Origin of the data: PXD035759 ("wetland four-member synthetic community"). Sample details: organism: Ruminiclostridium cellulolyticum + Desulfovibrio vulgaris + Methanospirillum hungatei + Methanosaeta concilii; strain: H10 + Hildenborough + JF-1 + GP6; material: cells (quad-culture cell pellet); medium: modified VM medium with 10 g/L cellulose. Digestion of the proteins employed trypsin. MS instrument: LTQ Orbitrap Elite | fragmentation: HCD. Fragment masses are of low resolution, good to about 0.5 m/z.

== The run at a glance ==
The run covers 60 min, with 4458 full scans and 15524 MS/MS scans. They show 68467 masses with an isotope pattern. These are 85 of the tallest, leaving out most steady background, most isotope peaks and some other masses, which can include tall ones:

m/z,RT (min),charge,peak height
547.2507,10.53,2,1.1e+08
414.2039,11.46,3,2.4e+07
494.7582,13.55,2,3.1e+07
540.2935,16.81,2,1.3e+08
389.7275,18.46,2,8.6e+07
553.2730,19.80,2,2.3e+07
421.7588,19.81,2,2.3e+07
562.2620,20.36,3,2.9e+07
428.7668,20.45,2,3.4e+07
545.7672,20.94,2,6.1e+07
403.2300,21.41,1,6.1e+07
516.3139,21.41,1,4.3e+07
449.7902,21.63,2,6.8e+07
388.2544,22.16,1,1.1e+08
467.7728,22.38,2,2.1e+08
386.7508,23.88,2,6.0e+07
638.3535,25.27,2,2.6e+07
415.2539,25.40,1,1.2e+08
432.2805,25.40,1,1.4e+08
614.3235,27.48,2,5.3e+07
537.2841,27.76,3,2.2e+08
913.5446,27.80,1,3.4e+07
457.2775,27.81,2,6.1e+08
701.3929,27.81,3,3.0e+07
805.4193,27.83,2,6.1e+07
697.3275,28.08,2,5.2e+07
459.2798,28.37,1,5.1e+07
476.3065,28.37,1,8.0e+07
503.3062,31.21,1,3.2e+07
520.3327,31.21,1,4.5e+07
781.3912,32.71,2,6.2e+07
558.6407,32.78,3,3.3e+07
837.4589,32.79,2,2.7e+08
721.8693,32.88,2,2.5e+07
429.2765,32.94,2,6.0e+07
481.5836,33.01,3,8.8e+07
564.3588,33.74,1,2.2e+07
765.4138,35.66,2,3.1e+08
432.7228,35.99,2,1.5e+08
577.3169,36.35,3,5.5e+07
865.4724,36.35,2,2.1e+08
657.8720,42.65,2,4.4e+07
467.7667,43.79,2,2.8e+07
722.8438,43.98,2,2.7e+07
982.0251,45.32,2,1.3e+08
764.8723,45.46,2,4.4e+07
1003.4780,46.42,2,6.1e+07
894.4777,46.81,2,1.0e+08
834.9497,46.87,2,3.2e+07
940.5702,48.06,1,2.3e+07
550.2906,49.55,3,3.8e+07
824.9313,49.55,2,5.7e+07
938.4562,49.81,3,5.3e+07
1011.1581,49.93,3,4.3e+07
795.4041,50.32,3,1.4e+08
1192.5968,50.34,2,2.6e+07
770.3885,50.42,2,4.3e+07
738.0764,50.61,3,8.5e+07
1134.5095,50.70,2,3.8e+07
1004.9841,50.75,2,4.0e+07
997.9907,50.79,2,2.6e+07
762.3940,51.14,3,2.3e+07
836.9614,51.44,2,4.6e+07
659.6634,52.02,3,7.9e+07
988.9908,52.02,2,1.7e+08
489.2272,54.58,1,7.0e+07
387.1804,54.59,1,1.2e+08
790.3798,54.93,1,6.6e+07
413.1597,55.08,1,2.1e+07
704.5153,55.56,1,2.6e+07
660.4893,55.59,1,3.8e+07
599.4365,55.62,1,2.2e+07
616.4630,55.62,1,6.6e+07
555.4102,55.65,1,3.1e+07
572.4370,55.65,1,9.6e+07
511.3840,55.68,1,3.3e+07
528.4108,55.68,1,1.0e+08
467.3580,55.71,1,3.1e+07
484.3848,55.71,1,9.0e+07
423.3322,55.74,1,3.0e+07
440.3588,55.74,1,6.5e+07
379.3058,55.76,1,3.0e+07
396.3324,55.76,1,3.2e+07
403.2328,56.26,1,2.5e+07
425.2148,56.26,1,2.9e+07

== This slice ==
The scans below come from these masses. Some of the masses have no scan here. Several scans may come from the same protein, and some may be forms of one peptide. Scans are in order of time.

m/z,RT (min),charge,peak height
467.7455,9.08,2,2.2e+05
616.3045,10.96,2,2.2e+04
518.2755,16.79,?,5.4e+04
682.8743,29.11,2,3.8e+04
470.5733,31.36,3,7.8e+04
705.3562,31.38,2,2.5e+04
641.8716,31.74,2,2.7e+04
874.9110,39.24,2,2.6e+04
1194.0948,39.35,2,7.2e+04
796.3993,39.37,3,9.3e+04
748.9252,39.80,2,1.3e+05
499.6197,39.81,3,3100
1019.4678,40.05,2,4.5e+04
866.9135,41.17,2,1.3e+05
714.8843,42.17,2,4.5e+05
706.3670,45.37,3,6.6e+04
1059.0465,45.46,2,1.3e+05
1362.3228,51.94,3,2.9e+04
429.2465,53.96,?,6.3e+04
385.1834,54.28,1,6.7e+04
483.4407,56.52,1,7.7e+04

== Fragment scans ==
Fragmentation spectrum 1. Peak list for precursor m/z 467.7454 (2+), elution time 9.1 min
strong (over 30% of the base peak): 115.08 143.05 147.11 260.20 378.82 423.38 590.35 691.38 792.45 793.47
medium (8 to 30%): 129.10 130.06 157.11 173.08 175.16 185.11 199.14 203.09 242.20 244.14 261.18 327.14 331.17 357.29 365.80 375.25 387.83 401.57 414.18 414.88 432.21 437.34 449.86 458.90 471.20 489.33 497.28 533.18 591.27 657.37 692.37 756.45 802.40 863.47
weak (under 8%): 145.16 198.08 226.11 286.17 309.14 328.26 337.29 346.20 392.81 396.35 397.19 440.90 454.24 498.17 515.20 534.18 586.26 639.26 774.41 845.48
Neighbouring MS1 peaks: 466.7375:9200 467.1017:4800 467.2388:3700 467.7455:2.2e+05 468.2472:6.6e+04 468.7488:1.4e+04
Suggested sequence: AATTTNDIK
Estimated probability: 99%
From: cellulase (Ccel_1655, B8I2L3)
Assignments: 792.45 = y7, 260.20 = y2, 115.08 = a2, 590.35 = y5, 691.38 = y6, 143.05 = b2, 147.11 = y1, 793.47 = y7 isotope, 130.06 = y1-NH3, 129.10 = y1-H2O, 458.90 = prec-H2O^2, 692.37 = y6 isotope, 489.33 = y4, 244.14 = b3, 591.27 = y5 isotope, 432.21 = y8^2, 657.37 = b7-H2O, 863.47 = y8, 327.14 = b4-H2O, 375.25 = y3, 242.20 = y2-H2O, 774.41 = y7-H2O, 346.20 = y6^2, 337.29 = y6-H2O^2, 845.48 = y8-H2O, 226.11 = b3-H2O

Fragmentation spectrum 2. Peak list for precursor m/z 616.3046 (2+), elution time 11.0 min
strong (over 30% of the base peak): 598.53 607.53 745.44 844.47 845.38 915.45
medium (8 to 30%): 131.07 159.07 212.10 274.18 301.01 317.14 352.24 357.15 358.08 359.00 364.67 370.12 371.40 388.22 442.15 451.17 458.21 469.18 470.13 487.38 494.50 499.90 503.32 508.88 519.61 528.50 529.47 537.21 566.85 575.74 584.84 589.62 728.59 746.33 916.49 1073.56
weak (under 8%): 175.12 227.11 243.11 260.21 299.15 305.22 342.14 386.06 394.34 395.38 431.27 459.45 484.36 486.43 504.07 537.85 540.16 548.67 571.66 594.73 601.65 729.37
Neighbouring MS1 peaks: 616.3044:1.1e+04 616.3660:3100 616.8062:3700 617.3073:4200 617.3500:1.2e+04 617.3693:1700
Suggested sequence: SAGTAVNQNDVR
Estimated probability: 99%
From: cellulase (Ccel_1655, B8I2L3)
Assignments: 745.44 = y6, 844.47 = y7, 607.53 = prec-H2O^2, 915.45 = y8, 274.18 = y2, 916.49 = y8 isotope, 131.07 = a2, 388.22 = b5, 746.33 = y6 isotope, 1073.56 = y10, 159.07 = b2, 537.21 = y10^2, 370.12 = b5-H2O, 317.14 = b4, 508.88 = y9^2, 469.18 = b6-H2O, 503.32 = y4, 499.90 = y9-H2O^2, 458.21 = y8^2, 487.38 = b6, 299.15 = b4-H2O, 175.12 = y1, 729.37 = b8

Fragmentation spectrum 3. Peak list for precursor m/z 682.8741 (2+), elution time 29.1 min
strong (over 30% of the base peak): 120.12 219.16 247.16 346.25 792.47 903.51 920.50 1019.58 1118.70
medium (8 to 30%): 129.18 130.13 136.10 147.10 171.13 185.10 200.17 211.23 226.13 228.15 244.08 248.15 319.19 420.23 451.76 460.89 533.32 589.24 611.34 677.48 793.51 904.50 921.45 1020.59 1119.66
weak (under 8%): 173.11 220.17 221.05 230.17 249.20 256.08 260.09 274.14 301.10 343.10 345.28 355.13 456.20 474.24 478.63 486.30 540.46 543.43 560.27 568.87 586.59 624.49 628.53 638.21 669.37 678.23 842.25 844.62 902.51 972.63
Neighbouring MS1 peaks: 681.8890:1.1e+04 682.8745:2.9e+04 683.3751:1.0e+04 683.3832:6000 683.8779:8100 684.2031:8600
Suggested sequence: VFVVQN[+0.9840]GSITATK
Estimated probability: 98%
From: cellulase (Ccel_1655, B8I2L3)
Assignments: 247.16 = b2, 219.16 = a2, 346.25 = b3, 1019.58 = y10, 920.50 = y9, 120.12 = imm F, 903.51 = y9-NH3, 1118.70 = y11, 792.47 = y8, 677.48 = y7, 1020.59 = y10 isotope, 129.18 = y1-H2O, 248.15 = y2, 420.23 = y4, 921.45 = y9 isotope, 147.10 = y1, 1119.66 = y11 isotope, 460.89 = y9^2, 793.51 = y8 isotope, 533.32 = y5, 904.50 = y9-NH3 isotope, 451.76 = y9-H2O^2, 319.19 = y3, 902.51 = y9-H2O

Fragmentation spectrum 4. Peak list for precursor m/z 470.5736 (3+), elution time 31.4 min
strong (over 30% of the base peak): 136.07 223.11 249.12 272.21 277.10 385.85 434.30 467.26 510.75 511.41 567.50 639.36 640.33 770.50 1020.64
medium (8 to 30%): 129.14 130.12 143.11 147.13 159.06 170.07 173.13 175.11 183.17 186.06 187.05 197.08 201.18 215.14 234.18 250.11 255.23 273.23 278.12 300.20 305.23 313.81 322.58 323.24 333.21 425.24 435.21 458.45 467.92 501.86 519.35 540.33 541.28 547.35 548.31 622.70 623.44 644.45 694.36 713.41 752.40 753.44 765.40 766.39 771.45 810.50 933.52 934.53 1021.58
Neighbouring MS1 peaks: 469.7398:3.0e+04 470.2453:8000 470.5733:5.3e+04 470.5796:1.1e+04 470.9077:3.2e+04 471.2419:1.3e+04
Suggested sequence: FEISYGGHTLASK
Estimated probability: 99%
From: Lipoprotein (Ccel_0926, B8I8Q9)
Assignments: 249.12 = a2, 277.10 = b2, 510.75 = y10^2, 770.50 = y8, 467.26 = y9^2, 136.07 = imm Y, 1020.64 = y10, 567.50 = y11^2, 385.85 = y8^2, 129.14 = y1-H2O, 933.52 = y9, 771.45 = y8 isotope, 234.18 = y2, 519.35 = y5, 1021.58 = y10 isotope, 147.13 = y1, 305.23 = y3, 934.53 = y9 isotope, 713.41 = y7

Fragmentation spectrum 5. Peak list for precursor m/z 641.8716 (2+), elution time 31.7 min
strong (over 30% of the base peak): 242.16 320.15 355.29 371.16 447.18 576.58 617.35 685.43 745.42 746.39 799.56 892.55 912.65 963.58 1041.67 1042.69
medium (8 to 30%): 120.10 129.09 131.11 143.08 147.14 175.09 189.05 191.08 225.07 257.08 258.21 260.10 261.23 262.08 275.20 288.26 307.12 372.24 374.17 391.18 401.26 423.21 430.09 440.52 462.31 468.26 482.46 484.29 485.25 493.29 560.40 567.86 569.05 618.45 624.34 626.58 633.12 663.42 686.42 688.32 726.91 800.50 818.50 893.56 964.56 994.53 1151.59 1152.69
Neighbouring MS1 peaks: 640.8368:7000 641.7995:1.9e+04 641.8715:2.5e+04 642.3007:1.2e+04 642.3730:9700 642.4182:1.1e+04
Suggested sequence: LQELNPTILNK
Estimated probability: 99%
From: Integrase family protein (Ccel_0820, B8I8G5)
Assignments: 242.16 = b2, 892.55 = b8-NH3, 1041.67 = y9, 685.43 = y6, 912.65 = y8, 799.56 = y7, 371.16 = b3, 1042.69 = y9 isotope, 633.12 = prec-H2O^2, 225.07 = b2-NH3, 129.09 = y1-H2O, 261.23 = y2, 374.17 = y3, 893.56 = b8-NH3 isotope, 800.50 = y7 isotope, 686.42 = y6 isotope, 484.29 = b4, 147.14 = y1, 372.24 = b3 isotope

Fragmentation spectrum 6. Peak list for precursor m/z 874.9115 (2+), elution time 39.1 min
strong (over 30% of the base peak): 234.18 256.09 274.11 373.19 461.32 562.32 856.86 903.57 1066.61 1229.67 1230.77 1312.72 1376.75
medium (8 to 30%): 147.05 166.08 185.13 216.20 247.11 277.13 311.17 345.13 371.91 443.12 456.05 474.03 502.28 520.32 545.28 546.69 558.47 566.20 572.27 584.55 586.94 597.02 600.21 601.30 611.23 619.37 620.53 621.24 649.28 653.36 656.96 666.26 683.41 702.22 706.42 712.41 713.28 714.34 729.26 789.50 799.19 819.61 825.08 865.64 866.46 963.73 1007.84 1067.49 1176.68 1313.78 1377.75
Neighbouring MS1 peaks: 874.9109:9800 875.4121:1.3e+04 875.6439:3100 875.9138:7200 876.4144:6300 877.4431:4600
Suggested sequence: DSAVM[+15.9949]YYNNLTNISK
Estimated probability: 99%
From: cellulase (Ccel_2530, B8I693)
Assignments: 256.09 = b3-H2O, 1229.67 = y10, 274.11 = b3, 1376.75 = y11, 1066.61 = y9, 903.57 = y8, 234.18 = y2, 1230.77 = y10 isotope, 461.32 = y4, 562.32 = y5, 373.19 = b4, 520.32 = b5, 185.13 = b2-H2O, 683.41 = b6, 345.13 = a4, 216.20 = y2-H2O, 1067.49 = y9 isotope, 789.50 = y7, 502.28 = b5-H2O, 147.05 = y1, 1377.75 = y11 isotope

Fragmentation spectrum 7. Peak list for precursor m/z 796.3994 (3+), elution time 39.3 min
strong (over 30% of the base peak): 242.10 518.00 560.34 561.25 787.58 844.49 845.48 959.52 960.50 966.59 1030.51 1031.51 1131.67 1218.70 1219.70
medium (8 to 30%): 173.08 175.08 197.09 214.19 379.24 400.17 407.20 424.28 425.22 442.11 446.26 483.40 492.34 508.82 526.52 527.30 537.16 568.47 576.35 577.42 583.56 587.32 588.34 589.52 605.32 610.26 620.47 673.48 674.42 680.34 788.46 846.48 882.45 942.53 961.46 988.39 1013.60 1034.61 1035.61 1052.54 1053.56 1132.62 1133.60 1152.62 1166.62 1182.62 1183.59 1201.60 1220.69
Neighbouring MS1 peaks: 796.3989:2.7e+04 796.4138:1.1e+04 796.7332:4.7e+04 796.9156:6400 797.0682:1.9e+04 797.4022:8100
Suggested sequence: QLTVYYNTSVSTADGNINGTIR
Estimated probability: 99%
From: cellulase (Ccel_2530, B8I693)
Assignments: 959.52 = y9, 560.34 = y5, 1218.70 = y12, 844.49 = y8, 960.50 = y9 isotope, 1030.51 = y10, 1219.70 = y12 isotope, 1031.51 = y10 isotope, 845.48 = y8 isotope, 242.10 = b2, 561.25 = y5 isotope, 1131.67 = y11, 787.58 = y7, 425.22 = b4-NH3, 1052.54 = b9-H2O, 446.26 = y4, 214.19 = a2, 673.48 = y6, 424.28 = b4-H2O, 175.08 = y1, 882.45 = b7, 588.34 = b5-NH3, 1132.62 = y11 isotope, 1152.62 = b10-NH3, 605.32 = b5, 942.53 = y9-NH3, 587.32 = b5-H2O, 1201.60 = y12-NH3

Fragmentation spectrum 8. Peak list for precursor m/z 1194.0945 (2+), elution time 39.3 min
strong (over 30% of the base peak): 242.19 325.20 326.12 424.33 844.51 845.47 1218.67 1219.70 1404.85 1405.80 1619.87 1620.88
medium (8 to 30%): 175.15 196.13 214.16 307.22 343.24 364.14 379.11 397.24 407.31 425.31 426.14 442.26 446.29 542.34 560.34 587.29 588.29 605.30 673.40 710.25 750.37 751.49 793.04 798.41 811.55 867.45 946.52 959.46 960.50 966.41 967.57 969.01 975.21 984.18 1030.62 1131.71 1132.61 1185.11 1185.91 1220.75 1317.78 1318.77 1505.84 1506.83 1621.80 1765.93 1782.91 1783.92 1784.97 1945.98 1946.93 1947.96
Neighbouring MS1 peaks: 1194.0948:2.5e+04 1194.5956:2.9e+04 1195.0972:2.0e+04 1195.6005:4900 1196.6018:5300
Same neutral mass as scan 7, in a different charge state and at about the same time. Recurring here: scan 7's y4, y5, y6, y8, y9, y10, y11 and y12.
Suggested sequence: QLTVYYNTSVSTADGNINGTIR
Estimated probability: 99%
From: cellulase (Ccel_2530, B8I693)
Assignments: 1218.67 = y12, 844.51 = y8, 1219.70 = y12 isotope, 1620.88 = y16 isotope, 1404.85 = y14, 1619.87 = y16, 325.20 = b3-H2O, 1405.80 = y14 isotope, 424.33 = b4-H2O, 845.47 = y8 isotope, 242.19 = b2, 588.29 = b5-NH3, 1782.91 = y17, 1783.92 = y17 isotope, 1946.93 = y18 isotope, 1505.84 = y15, 1030.62 = y10, 560.34 = y5, 1131.71 = y11, 1506.83 = y15 isotope, 214.16 = a2, 1317.78 = y13, 1945.98 = y18, 751.49 = b6-NH3, 446.29 = y4, 343.24 = b3, 959.46 = y9, 587.29 = b5-H2O, 966.41 = b8-NH3, 750.37 = b6-H2O, 673.40 = y6, 1318.77 = y13 isotope, 442.26 = b4, 1132.61 = y11 isotope, 542.34 = y5-H2O, 1185.11 = prec-H2O^2, 605.30 = b5, 175.15 = y1, 967.57 = b8-NH3 isotope, 1765.93 = y17-NH3

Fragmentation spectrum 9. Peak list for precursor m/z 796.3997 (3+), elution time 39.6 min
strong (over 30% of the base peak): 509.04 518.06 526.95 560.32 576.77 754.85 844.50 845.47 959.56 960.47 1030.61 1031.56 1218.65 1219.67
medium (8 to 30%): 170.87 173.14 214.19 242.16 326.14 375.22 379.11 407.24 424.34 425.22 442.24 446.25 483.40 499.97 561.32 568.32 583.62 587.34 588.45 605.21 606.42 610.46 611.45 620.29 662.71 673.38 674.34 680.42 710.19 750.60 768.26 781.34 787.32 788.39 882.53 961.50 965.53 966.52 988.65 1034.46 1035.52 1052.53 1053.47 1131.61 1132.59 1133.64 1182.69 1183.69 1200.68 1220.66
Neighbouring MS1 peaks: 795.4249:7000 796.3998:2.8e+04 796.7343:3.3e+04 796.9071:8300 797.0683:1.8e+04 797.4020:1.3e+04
The same precursor as scan 7 and at about the same time. Shared peaks include that scan's y4, y5, y6, y8, y9, y10, y11 and y12.
Suggested sequence: QLTVYYNTSVSTADGNINGTIR
Estimated probability: 99%
From: cellulase (Ccel_2530, B8I693)
Assignments: 959.56 = y9, 560.32 = y5, 844.50 = y8, 1218.65 = y12, 1030.61 = y10, 960.47 = y9 isotope, 1219.67 = y12 isotope, 1031.56 = y10 isotope, 845.47 = y8 isotope, 1052.53 = b9-H2O, 242.16 = b2, 561.32 = y5 isotope, 214.19 = a2, 673.38 = y6, 425.22 = b4-NH3, 446.25 = y4, 442.24 = b4, 1131.61 = y11, 882.53 = b7, 424.34 = b4-H2O, 605.21 = b5, 587.34 = b5-H2O, 965.53 = b8-H2O

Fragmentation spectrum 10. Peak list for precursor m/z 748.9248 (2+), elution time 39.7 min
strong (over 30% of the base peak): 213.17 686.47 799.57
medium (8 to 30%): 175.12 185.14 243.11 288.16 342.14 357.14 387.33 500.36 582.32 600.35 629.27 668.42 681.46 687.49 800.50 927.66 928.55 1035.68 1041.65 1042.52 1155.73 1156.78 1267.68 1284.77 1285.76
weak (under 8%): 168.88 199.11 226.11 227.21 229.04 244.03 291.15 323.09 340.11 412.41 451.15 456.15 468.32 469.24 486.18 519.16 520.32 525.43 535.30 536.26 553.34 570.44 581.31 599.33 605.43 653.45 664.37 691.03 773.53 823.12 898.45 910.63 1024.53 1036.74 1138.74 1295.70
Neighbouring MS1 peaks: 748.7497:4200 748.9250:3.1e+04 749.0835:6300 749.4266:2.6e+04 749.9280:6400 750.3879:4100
Suggested sequence: VLENNQIGEIVLR
Estimated probability: 99%
From: AMP-dependent synthetase and ligase (Ccel_3252, B8I0Y5)
Assignments: 686.47 = y6, 799.57 = y7, 213.17 = b2, 185.14 = a2, 1155.73 = y10, 1284.77 = y11, 687.49 = y6 isotope, 387.33 = y3, 1041.65 = y9, 175.12 = y1, 1285.76 = y11 isotope, 927.66 = y8, 1156.78 = y10 isotope, 500.36 = y4, 1042.52 = y9 isotope, 800.50 = y7 isotope, 668.42 = y6-H2O, 288.16 = y2, 681.46 = b6-NH3, 342.14 = b3, 1267.68 = y11-NH3, 1138.74 = y10-NH3, 570.44 = b5, 910.63 = y8-NH3, 553.34 = b5-NH3, 1024.53 = y9-NH3, 456.15 = b4

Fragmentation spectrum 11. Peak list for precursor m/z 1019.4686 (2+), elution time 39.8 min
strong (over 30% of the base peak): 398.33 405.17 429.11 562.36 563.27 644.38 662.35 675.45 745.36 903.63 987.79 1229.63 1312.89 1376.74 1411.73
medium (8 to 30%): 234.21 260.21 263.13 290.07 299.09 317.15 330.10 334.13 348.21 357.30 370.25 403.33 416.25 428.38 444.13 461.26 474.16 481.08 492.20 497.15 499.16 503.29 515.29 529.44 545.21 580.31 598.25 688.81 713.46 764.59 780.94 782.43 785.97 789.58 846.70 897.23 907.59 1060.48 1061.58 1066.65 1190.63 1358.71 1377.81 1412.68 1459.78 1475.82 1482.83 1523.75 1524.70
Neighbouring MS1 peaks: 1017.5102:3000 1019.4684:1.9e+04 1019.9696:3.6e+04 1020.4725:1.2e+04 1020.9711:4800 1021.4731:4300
Relative to scan 6, the neutral mass is about 289.11 Da heavier. Recurring here: scan 6's y2, y4, y5, y7, y8, y9, y10 and y11. Shifted by that mass: that scan's b4 to 662.35 (b7 here).
Suggested sequence: AAM[+15.9949]DSAVM[+15.9949]YYNNLTNISK
Estimated probability: 99%
From: cellulase (Ccel_2530, B8I693)
Assignments: 1376.74 = y11, 1229.63 = y10, 903.63 = y8, 562.36 = y5, 662.35 = b7, 644.38 = b7-H2O, 405.17 = b4, 675.45 = y6, 1377.81 = y11 isotope, 234.21 = y2, 545.21 = b6-H2O, 1066.65 = y9, 1358.71 = y11-H2O, 1475.82 = y12, 789.58 = y7, 492.20 = b5, 688.81 = y11^2, 474.16 = b5-H2O, 461.26 = y4, 290.07 = b3

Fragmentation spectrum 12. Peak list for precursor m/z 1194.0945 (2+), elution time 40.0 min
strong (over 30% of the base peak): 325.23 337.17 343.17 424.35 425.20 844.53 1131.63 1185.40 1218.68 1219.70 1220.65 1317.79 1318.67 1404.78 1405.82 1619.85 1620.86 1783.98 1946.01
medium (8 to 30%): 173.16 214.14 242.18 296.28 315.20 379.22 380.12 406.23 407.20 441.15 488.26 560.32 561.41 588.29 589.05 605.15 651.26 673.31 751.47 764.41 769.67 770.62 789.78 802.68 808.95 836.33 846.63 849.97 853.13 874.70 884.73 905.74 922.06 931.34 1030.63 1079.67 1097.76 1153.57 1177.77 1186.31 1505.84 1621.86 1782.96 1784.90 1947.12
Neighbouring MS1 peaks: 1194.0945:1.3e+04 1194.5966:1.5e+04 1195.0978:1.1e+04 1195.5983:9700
The same precursor as scan 8. Shared peaks include scan 8's y11, y12, y13, y14, y15, y16, y17 and y18.
Suggested sequence: QLTVYYNTSVSTADGNINGTIR
Estimated probability: 99%
From: cellulase (Ccel_2530, B8I693)
Assignments: 1218.68 = y12, 1404.78 = y14, 844.53 = y8, 1317.79 = y13, 425.20 = b4-NH3, 343.17 = b3, 1185.40 = prec-H2O^2, 1405.82 = y14 isotope, 1131.63 = y11, 1620.86 = y16 isotope, 424.35 = b4-H2O, 1783.98 = y17 isotope, 1318.67 = y13 isotope, 1619.85 = y16, 325.23 = b3-H2O, 1946.01 = y18, 242.18 = b2, 1947.12 = y18 isotope, 751.47 = b6-NH3, 1782.96 = y17, 560.32 = y5, 1505.84 = y15, 214.14 = a2, 588.29 = b5-NH3, 1030.63 = y10, 315.20 = a3, 673.31 = y6

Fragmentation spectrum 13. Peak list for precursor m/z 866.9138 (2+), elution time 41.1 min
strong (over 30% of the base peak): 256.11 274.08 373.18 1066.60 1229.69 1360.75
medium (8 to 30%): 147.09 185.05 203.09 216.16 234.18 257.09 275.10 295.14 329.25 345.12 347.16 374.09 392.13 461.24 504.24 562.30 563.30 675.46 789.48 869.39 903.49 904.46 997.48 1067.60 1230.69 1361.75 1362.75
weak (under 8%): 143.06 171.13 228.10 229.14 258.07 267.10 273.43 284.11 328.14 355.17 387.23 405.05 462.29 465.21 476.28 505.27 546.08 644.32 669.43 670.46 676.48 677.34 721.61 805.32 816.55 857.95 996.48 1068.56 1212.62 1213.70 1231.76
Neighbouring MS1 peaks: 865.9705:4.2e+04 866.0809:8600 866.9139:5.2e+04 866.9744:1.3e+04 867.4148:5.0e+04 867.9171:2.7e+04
Relative to scan 6, this peptide measures about 16.00 Da lighter. Shared peaks include scan 6's y1, y2, y4, y5, y7, y8, y9 and y10. Moved by the same mass: scan 6's b5 to 504.24, y11 to 1360.75.
Suggested sequence: DSAVMYYNNLTNISK
Estimated probability: 99%
From: cellulase (Ccel_2530, B8I693)
Assignments: 256.11 = b3-H2O, 274.08 = b3, 1066.60 = y9, 373.18 = b4, 1229.69 = y10, 1360.75 = y11, 1361.75 = y11 isotope, 185.05 = b2-H2O, 562.30 = y5, 1067.60 = y9 isotope, 1230.69 = y10 isotope, 903.49 = y8, 234.18 = y2, 345.12 = a4, 203.09 = b2, 461.24 = y4, 789.48 = y7, 504.24 = b5, 904.46 = y8 isotope, 374.09 = b4 isotope, 147.09 = y1, 216.16 = y2-H2O, 675.46 = y6, 329.25 = y3-H2O, 347.16 = y3, 563.30 = y5 isotope, 476.28 = a5, 355.17 = b4-H2O, 857.95 = prec-H2O^2, 1212.62 = y10-NH3, 462.29 = y4 isotope

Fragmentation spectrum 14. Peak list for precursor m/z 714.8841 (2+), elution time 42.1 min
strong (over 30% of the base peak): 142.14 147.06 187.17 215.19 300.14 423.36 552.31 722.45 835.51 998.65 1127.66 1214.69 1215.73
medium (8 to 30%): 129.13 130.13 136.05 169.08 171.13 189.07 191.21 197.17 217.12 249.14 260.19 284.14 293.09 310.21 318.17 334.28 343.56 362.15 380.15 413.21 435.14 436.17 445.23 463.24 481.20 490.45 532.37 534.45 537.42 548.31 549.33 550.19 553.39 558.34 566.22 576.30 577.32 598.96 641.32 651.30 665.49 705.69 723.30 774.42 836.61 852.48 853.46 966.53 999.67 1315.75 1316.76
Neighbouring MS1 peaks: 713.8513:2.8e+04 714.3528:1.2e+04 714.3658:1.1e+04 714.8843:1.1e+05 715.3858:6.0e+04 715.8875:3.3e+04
Suggested sequence: ITSEYLGIEYIK
Estimated probability: 99%
From: Uncharacterized protein (Ccel_1342, B8I198)
Assignments: 722.45 = y6, 187.17 = a2, 1214.69 = y10, 835.51 = y7, 998.65 = y8, 215.19 = b2, 1215.73 = y10 isotope, 552.31 = y4, 423.36 = y3, 1127.66 = y9, 147.06 = y1, 723.30 = y6 isotope, 576.30 = b5-H2O, 1315.75 = y11, 136.05 = imm Y, 1316.76 = y11 isotope, 197.17 = b2-H2O, 999.67 = y8 isotope, 284.14 = b3-H2O, 836.61 = y7 isotope, 413.21 = b4-H2O, 260.19 = y2, 130.13 = y1-NH3, 553.39 = y4 isotope, 577.32 = b5-H2O isotope, 129.13 = y1-H2O, 665.49 = y5

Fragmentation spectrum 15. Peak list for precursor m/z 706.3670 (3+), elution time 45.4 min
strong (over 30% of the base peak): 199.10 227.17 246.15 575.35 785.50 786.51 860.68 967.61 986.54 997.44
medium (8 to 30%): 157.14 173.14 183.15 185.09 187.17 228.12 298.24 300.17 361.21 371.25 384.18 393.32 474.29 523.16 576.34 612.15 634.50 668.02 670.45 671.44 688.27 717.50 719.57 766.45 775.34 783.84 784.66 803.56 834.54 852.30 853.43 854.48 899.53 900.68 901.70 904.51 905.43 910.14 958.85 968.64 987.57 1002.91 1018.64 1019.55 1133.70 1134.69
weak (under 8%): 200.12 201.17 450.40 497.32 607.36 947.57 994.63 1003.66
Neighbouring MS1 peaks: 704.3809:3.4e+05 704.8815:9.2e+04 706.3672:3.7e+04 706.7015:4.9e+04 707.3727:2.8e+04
Suggested sequence: ILAAGADYQ[+0.9840]NLSNPITIDAR
Estimated probability: 85%
Runners-up: ILAAGADYQN[+0.9840]LSNPITIDAR - 15%
These differ only in where the modification sits.
From: cellulase (Ccel_1655, B8I2L3)
Assignments for the first candidate: 785.50 = y7, 575.35 = y5, 986.54 = y9, 786.51 = y7 isotope, 227.17 = b2, 246.15 = y2, 199.10 = a2, 393.32 = y7^2, 899.53 = y8, 1018.64 = b10, 361.21 = y3, 298.24 = b3, 670.45 = y6-H2O, 987.57 = y9 isotope, 157.14 = y1-H2O, 904.51 = b9, 576.34 = y5 isotope, 1019.55 = b10 isotope, 474.29 = y4, 900.68 = y8 isotope, 775.34 = b8, 905.43 = b9 isotope, 607.36 = y11^2, 497.32 = b6, 450.40 = y8^2

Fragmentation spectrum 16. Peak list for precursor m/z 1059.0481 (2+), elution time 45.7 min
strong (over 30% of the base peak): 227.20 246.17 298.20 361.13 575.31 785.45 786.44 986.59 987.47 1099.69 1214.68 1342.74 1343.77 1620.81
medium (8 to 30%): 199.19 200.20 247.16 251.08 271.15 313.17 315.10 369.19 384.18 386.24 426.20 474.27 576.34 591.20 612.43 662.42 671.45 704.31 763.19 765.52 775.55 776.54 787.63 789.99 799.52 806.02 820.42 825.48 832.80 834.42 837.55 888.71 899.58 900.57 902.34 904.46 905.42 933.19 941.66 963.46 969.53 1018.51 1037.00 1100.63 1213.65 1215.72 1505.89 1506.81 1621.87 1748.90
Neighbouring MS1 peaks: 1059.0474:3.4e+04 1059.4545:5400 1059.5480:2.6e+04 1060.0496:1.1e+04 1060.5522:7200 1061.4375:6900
Same neutral mass as scan 15, in a different charge state and at about the same time. Recurring here: scan 15's b10, y2, y3, y4, y5, y7, y8 and y9.
Suggested sequence: ILAAGADYQ[+0.9840]NLSNPITIDAR
Estimated probability: 70%
Runners-up: ILAAGADYQN[+0.9840]LSNPITIDAR - 30%
These differ only in where the modification sits.
From: cellulase (Ccel_1655, B8I2L3)
Assignments for the first candidate: 785.45 = y7, 986.59 = y9, 246.17 = y2, 575.31 = y5, 786.44 = y7 isotope, 361.13 = y3, 1342.74 = y12, 1620.81 = y14, 227.20 = b2, 298.20 = b3, 1343.77 = y12 isotope, 1099.69 = y10, 987.47 = y9 isotope, 899.58 = y8, 1506.81 = y13 isotope, 199.19 = a2, 1505.89 = y13, 1621.87 = y14 isotope, 1748.90 = y16, 900.57 = y8 isotope, 1100.63 = y10 isotope, 474.27 = y4, 775.55 = b8, 1018.51 = b10, 426.20 = b5, 969.53 = y9-NH3, 612.43 = b7, 369.19 = b4, 1213.65 = y11, 904.46 = b9, 671.45 = y6-NH3, 837.55 = y15-H2O^2, 576.34 = y5 isotope

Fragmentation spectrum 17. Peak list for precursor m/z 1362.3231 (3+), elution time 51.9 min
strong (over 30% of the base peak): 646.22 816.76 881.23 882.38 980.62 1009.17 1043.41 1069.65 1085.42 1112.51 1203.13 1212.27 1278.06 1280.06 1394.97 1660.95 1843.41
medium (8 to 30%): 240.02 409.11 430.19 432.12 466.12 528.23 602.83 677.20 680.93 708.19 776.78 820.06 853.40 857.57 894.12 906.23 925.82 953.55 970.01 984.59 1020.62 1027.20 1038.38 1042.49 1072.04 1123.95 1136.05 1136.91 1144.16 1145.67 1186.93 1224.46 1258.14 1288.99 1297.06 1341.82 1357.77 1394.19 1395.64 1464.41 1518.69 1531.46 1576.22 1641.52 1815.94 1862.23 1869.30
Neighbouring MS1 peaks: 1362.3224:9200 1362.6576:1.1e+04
Suggested sequence: unidentified

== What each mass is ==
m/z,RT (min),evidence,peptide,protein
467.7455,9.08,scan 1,AATTTNDIK,cellulase (B8I2L3)
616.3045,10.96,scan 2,SAGTAVNQNDVR,cellulase (B8I2L3)
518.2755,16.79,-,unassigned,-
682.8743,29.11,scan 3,VFVVQN[+0.9840]GSITATK,cellulase (B8I2L3)
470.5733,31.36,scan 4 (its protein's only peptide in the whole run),FEISYGGHTLASK,Lipoprotein (B8I8Q9) (rests on one peptide)
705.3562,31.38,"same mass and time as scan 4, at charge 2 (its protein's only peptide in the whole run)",FEISYGGHTLASK,Lipoprotein (B8I8Q9) (rests on one peptide)
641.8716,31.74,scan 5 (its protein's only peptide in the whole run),LQELNPTILNK,Integrase family protein (B8I8G5) (rests on one peptide)
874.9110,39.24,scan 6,DSAVM[+15.9949]YYNNLTNISK,cellulase (B8I693)
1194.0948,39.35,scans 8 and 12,QLTVYYNTSVSTADGNINGTIR,cellulase (B8I693)
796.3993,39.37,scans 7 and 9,QLTVYYNTSVSTADGNINGTIR,cellulase (B8I693)
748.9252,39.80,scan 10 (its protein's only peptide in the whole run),VLENNQIGEIVLR,AMP-dependent synthetase and ligase (B8I0Y5) (rests on one peptide)
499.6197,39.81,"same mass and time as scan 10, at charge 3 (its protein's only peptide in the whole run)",VLENNQIGEIVLR,AMP-dependent synthetase and ligase (B8I0Y5) (rests on one peptide)
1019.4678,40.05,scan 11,AAM[+15.9949]DSAVM[+15.9949]YYNNLTNISK,cellulase (B8I693)
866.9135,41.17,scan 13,DSAVMYYNNLTNISK,cellulase (B8I693)
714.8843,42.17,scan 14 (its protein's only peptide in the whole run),ITSEYLGIEYIK,Uncharacterized protein (B8I198) (rests on one peptide)
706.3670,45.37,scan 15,ILAAGADYQ[+0.9840]NLSNPITIDAR (site uncertain),cellulase (B8I2L3)
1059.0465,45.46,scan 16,ILAAGADYQ[+0.9840]NLSNPITIDAR (site uncertain),cellulase (B8I2L3)
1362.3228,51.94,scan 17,unassigned,-
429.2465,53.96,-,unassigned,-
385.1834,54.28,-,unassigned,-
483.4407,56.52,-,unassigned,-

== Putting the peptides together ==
- Scans 1, 2, 3, 15 and 16: 4 peptides of cellulase (Ccel_1655, B8I2L3). These scans cover residues 42-50, 169-181, 222-233 and 353-372 of its 435 residues.
- Scans 6, 7, 8, 9, 11, 12 and 13: 3 peptides of cellulase (Ccel_2530, B8I693). These scans cover residues 276-315 of its 412 residues.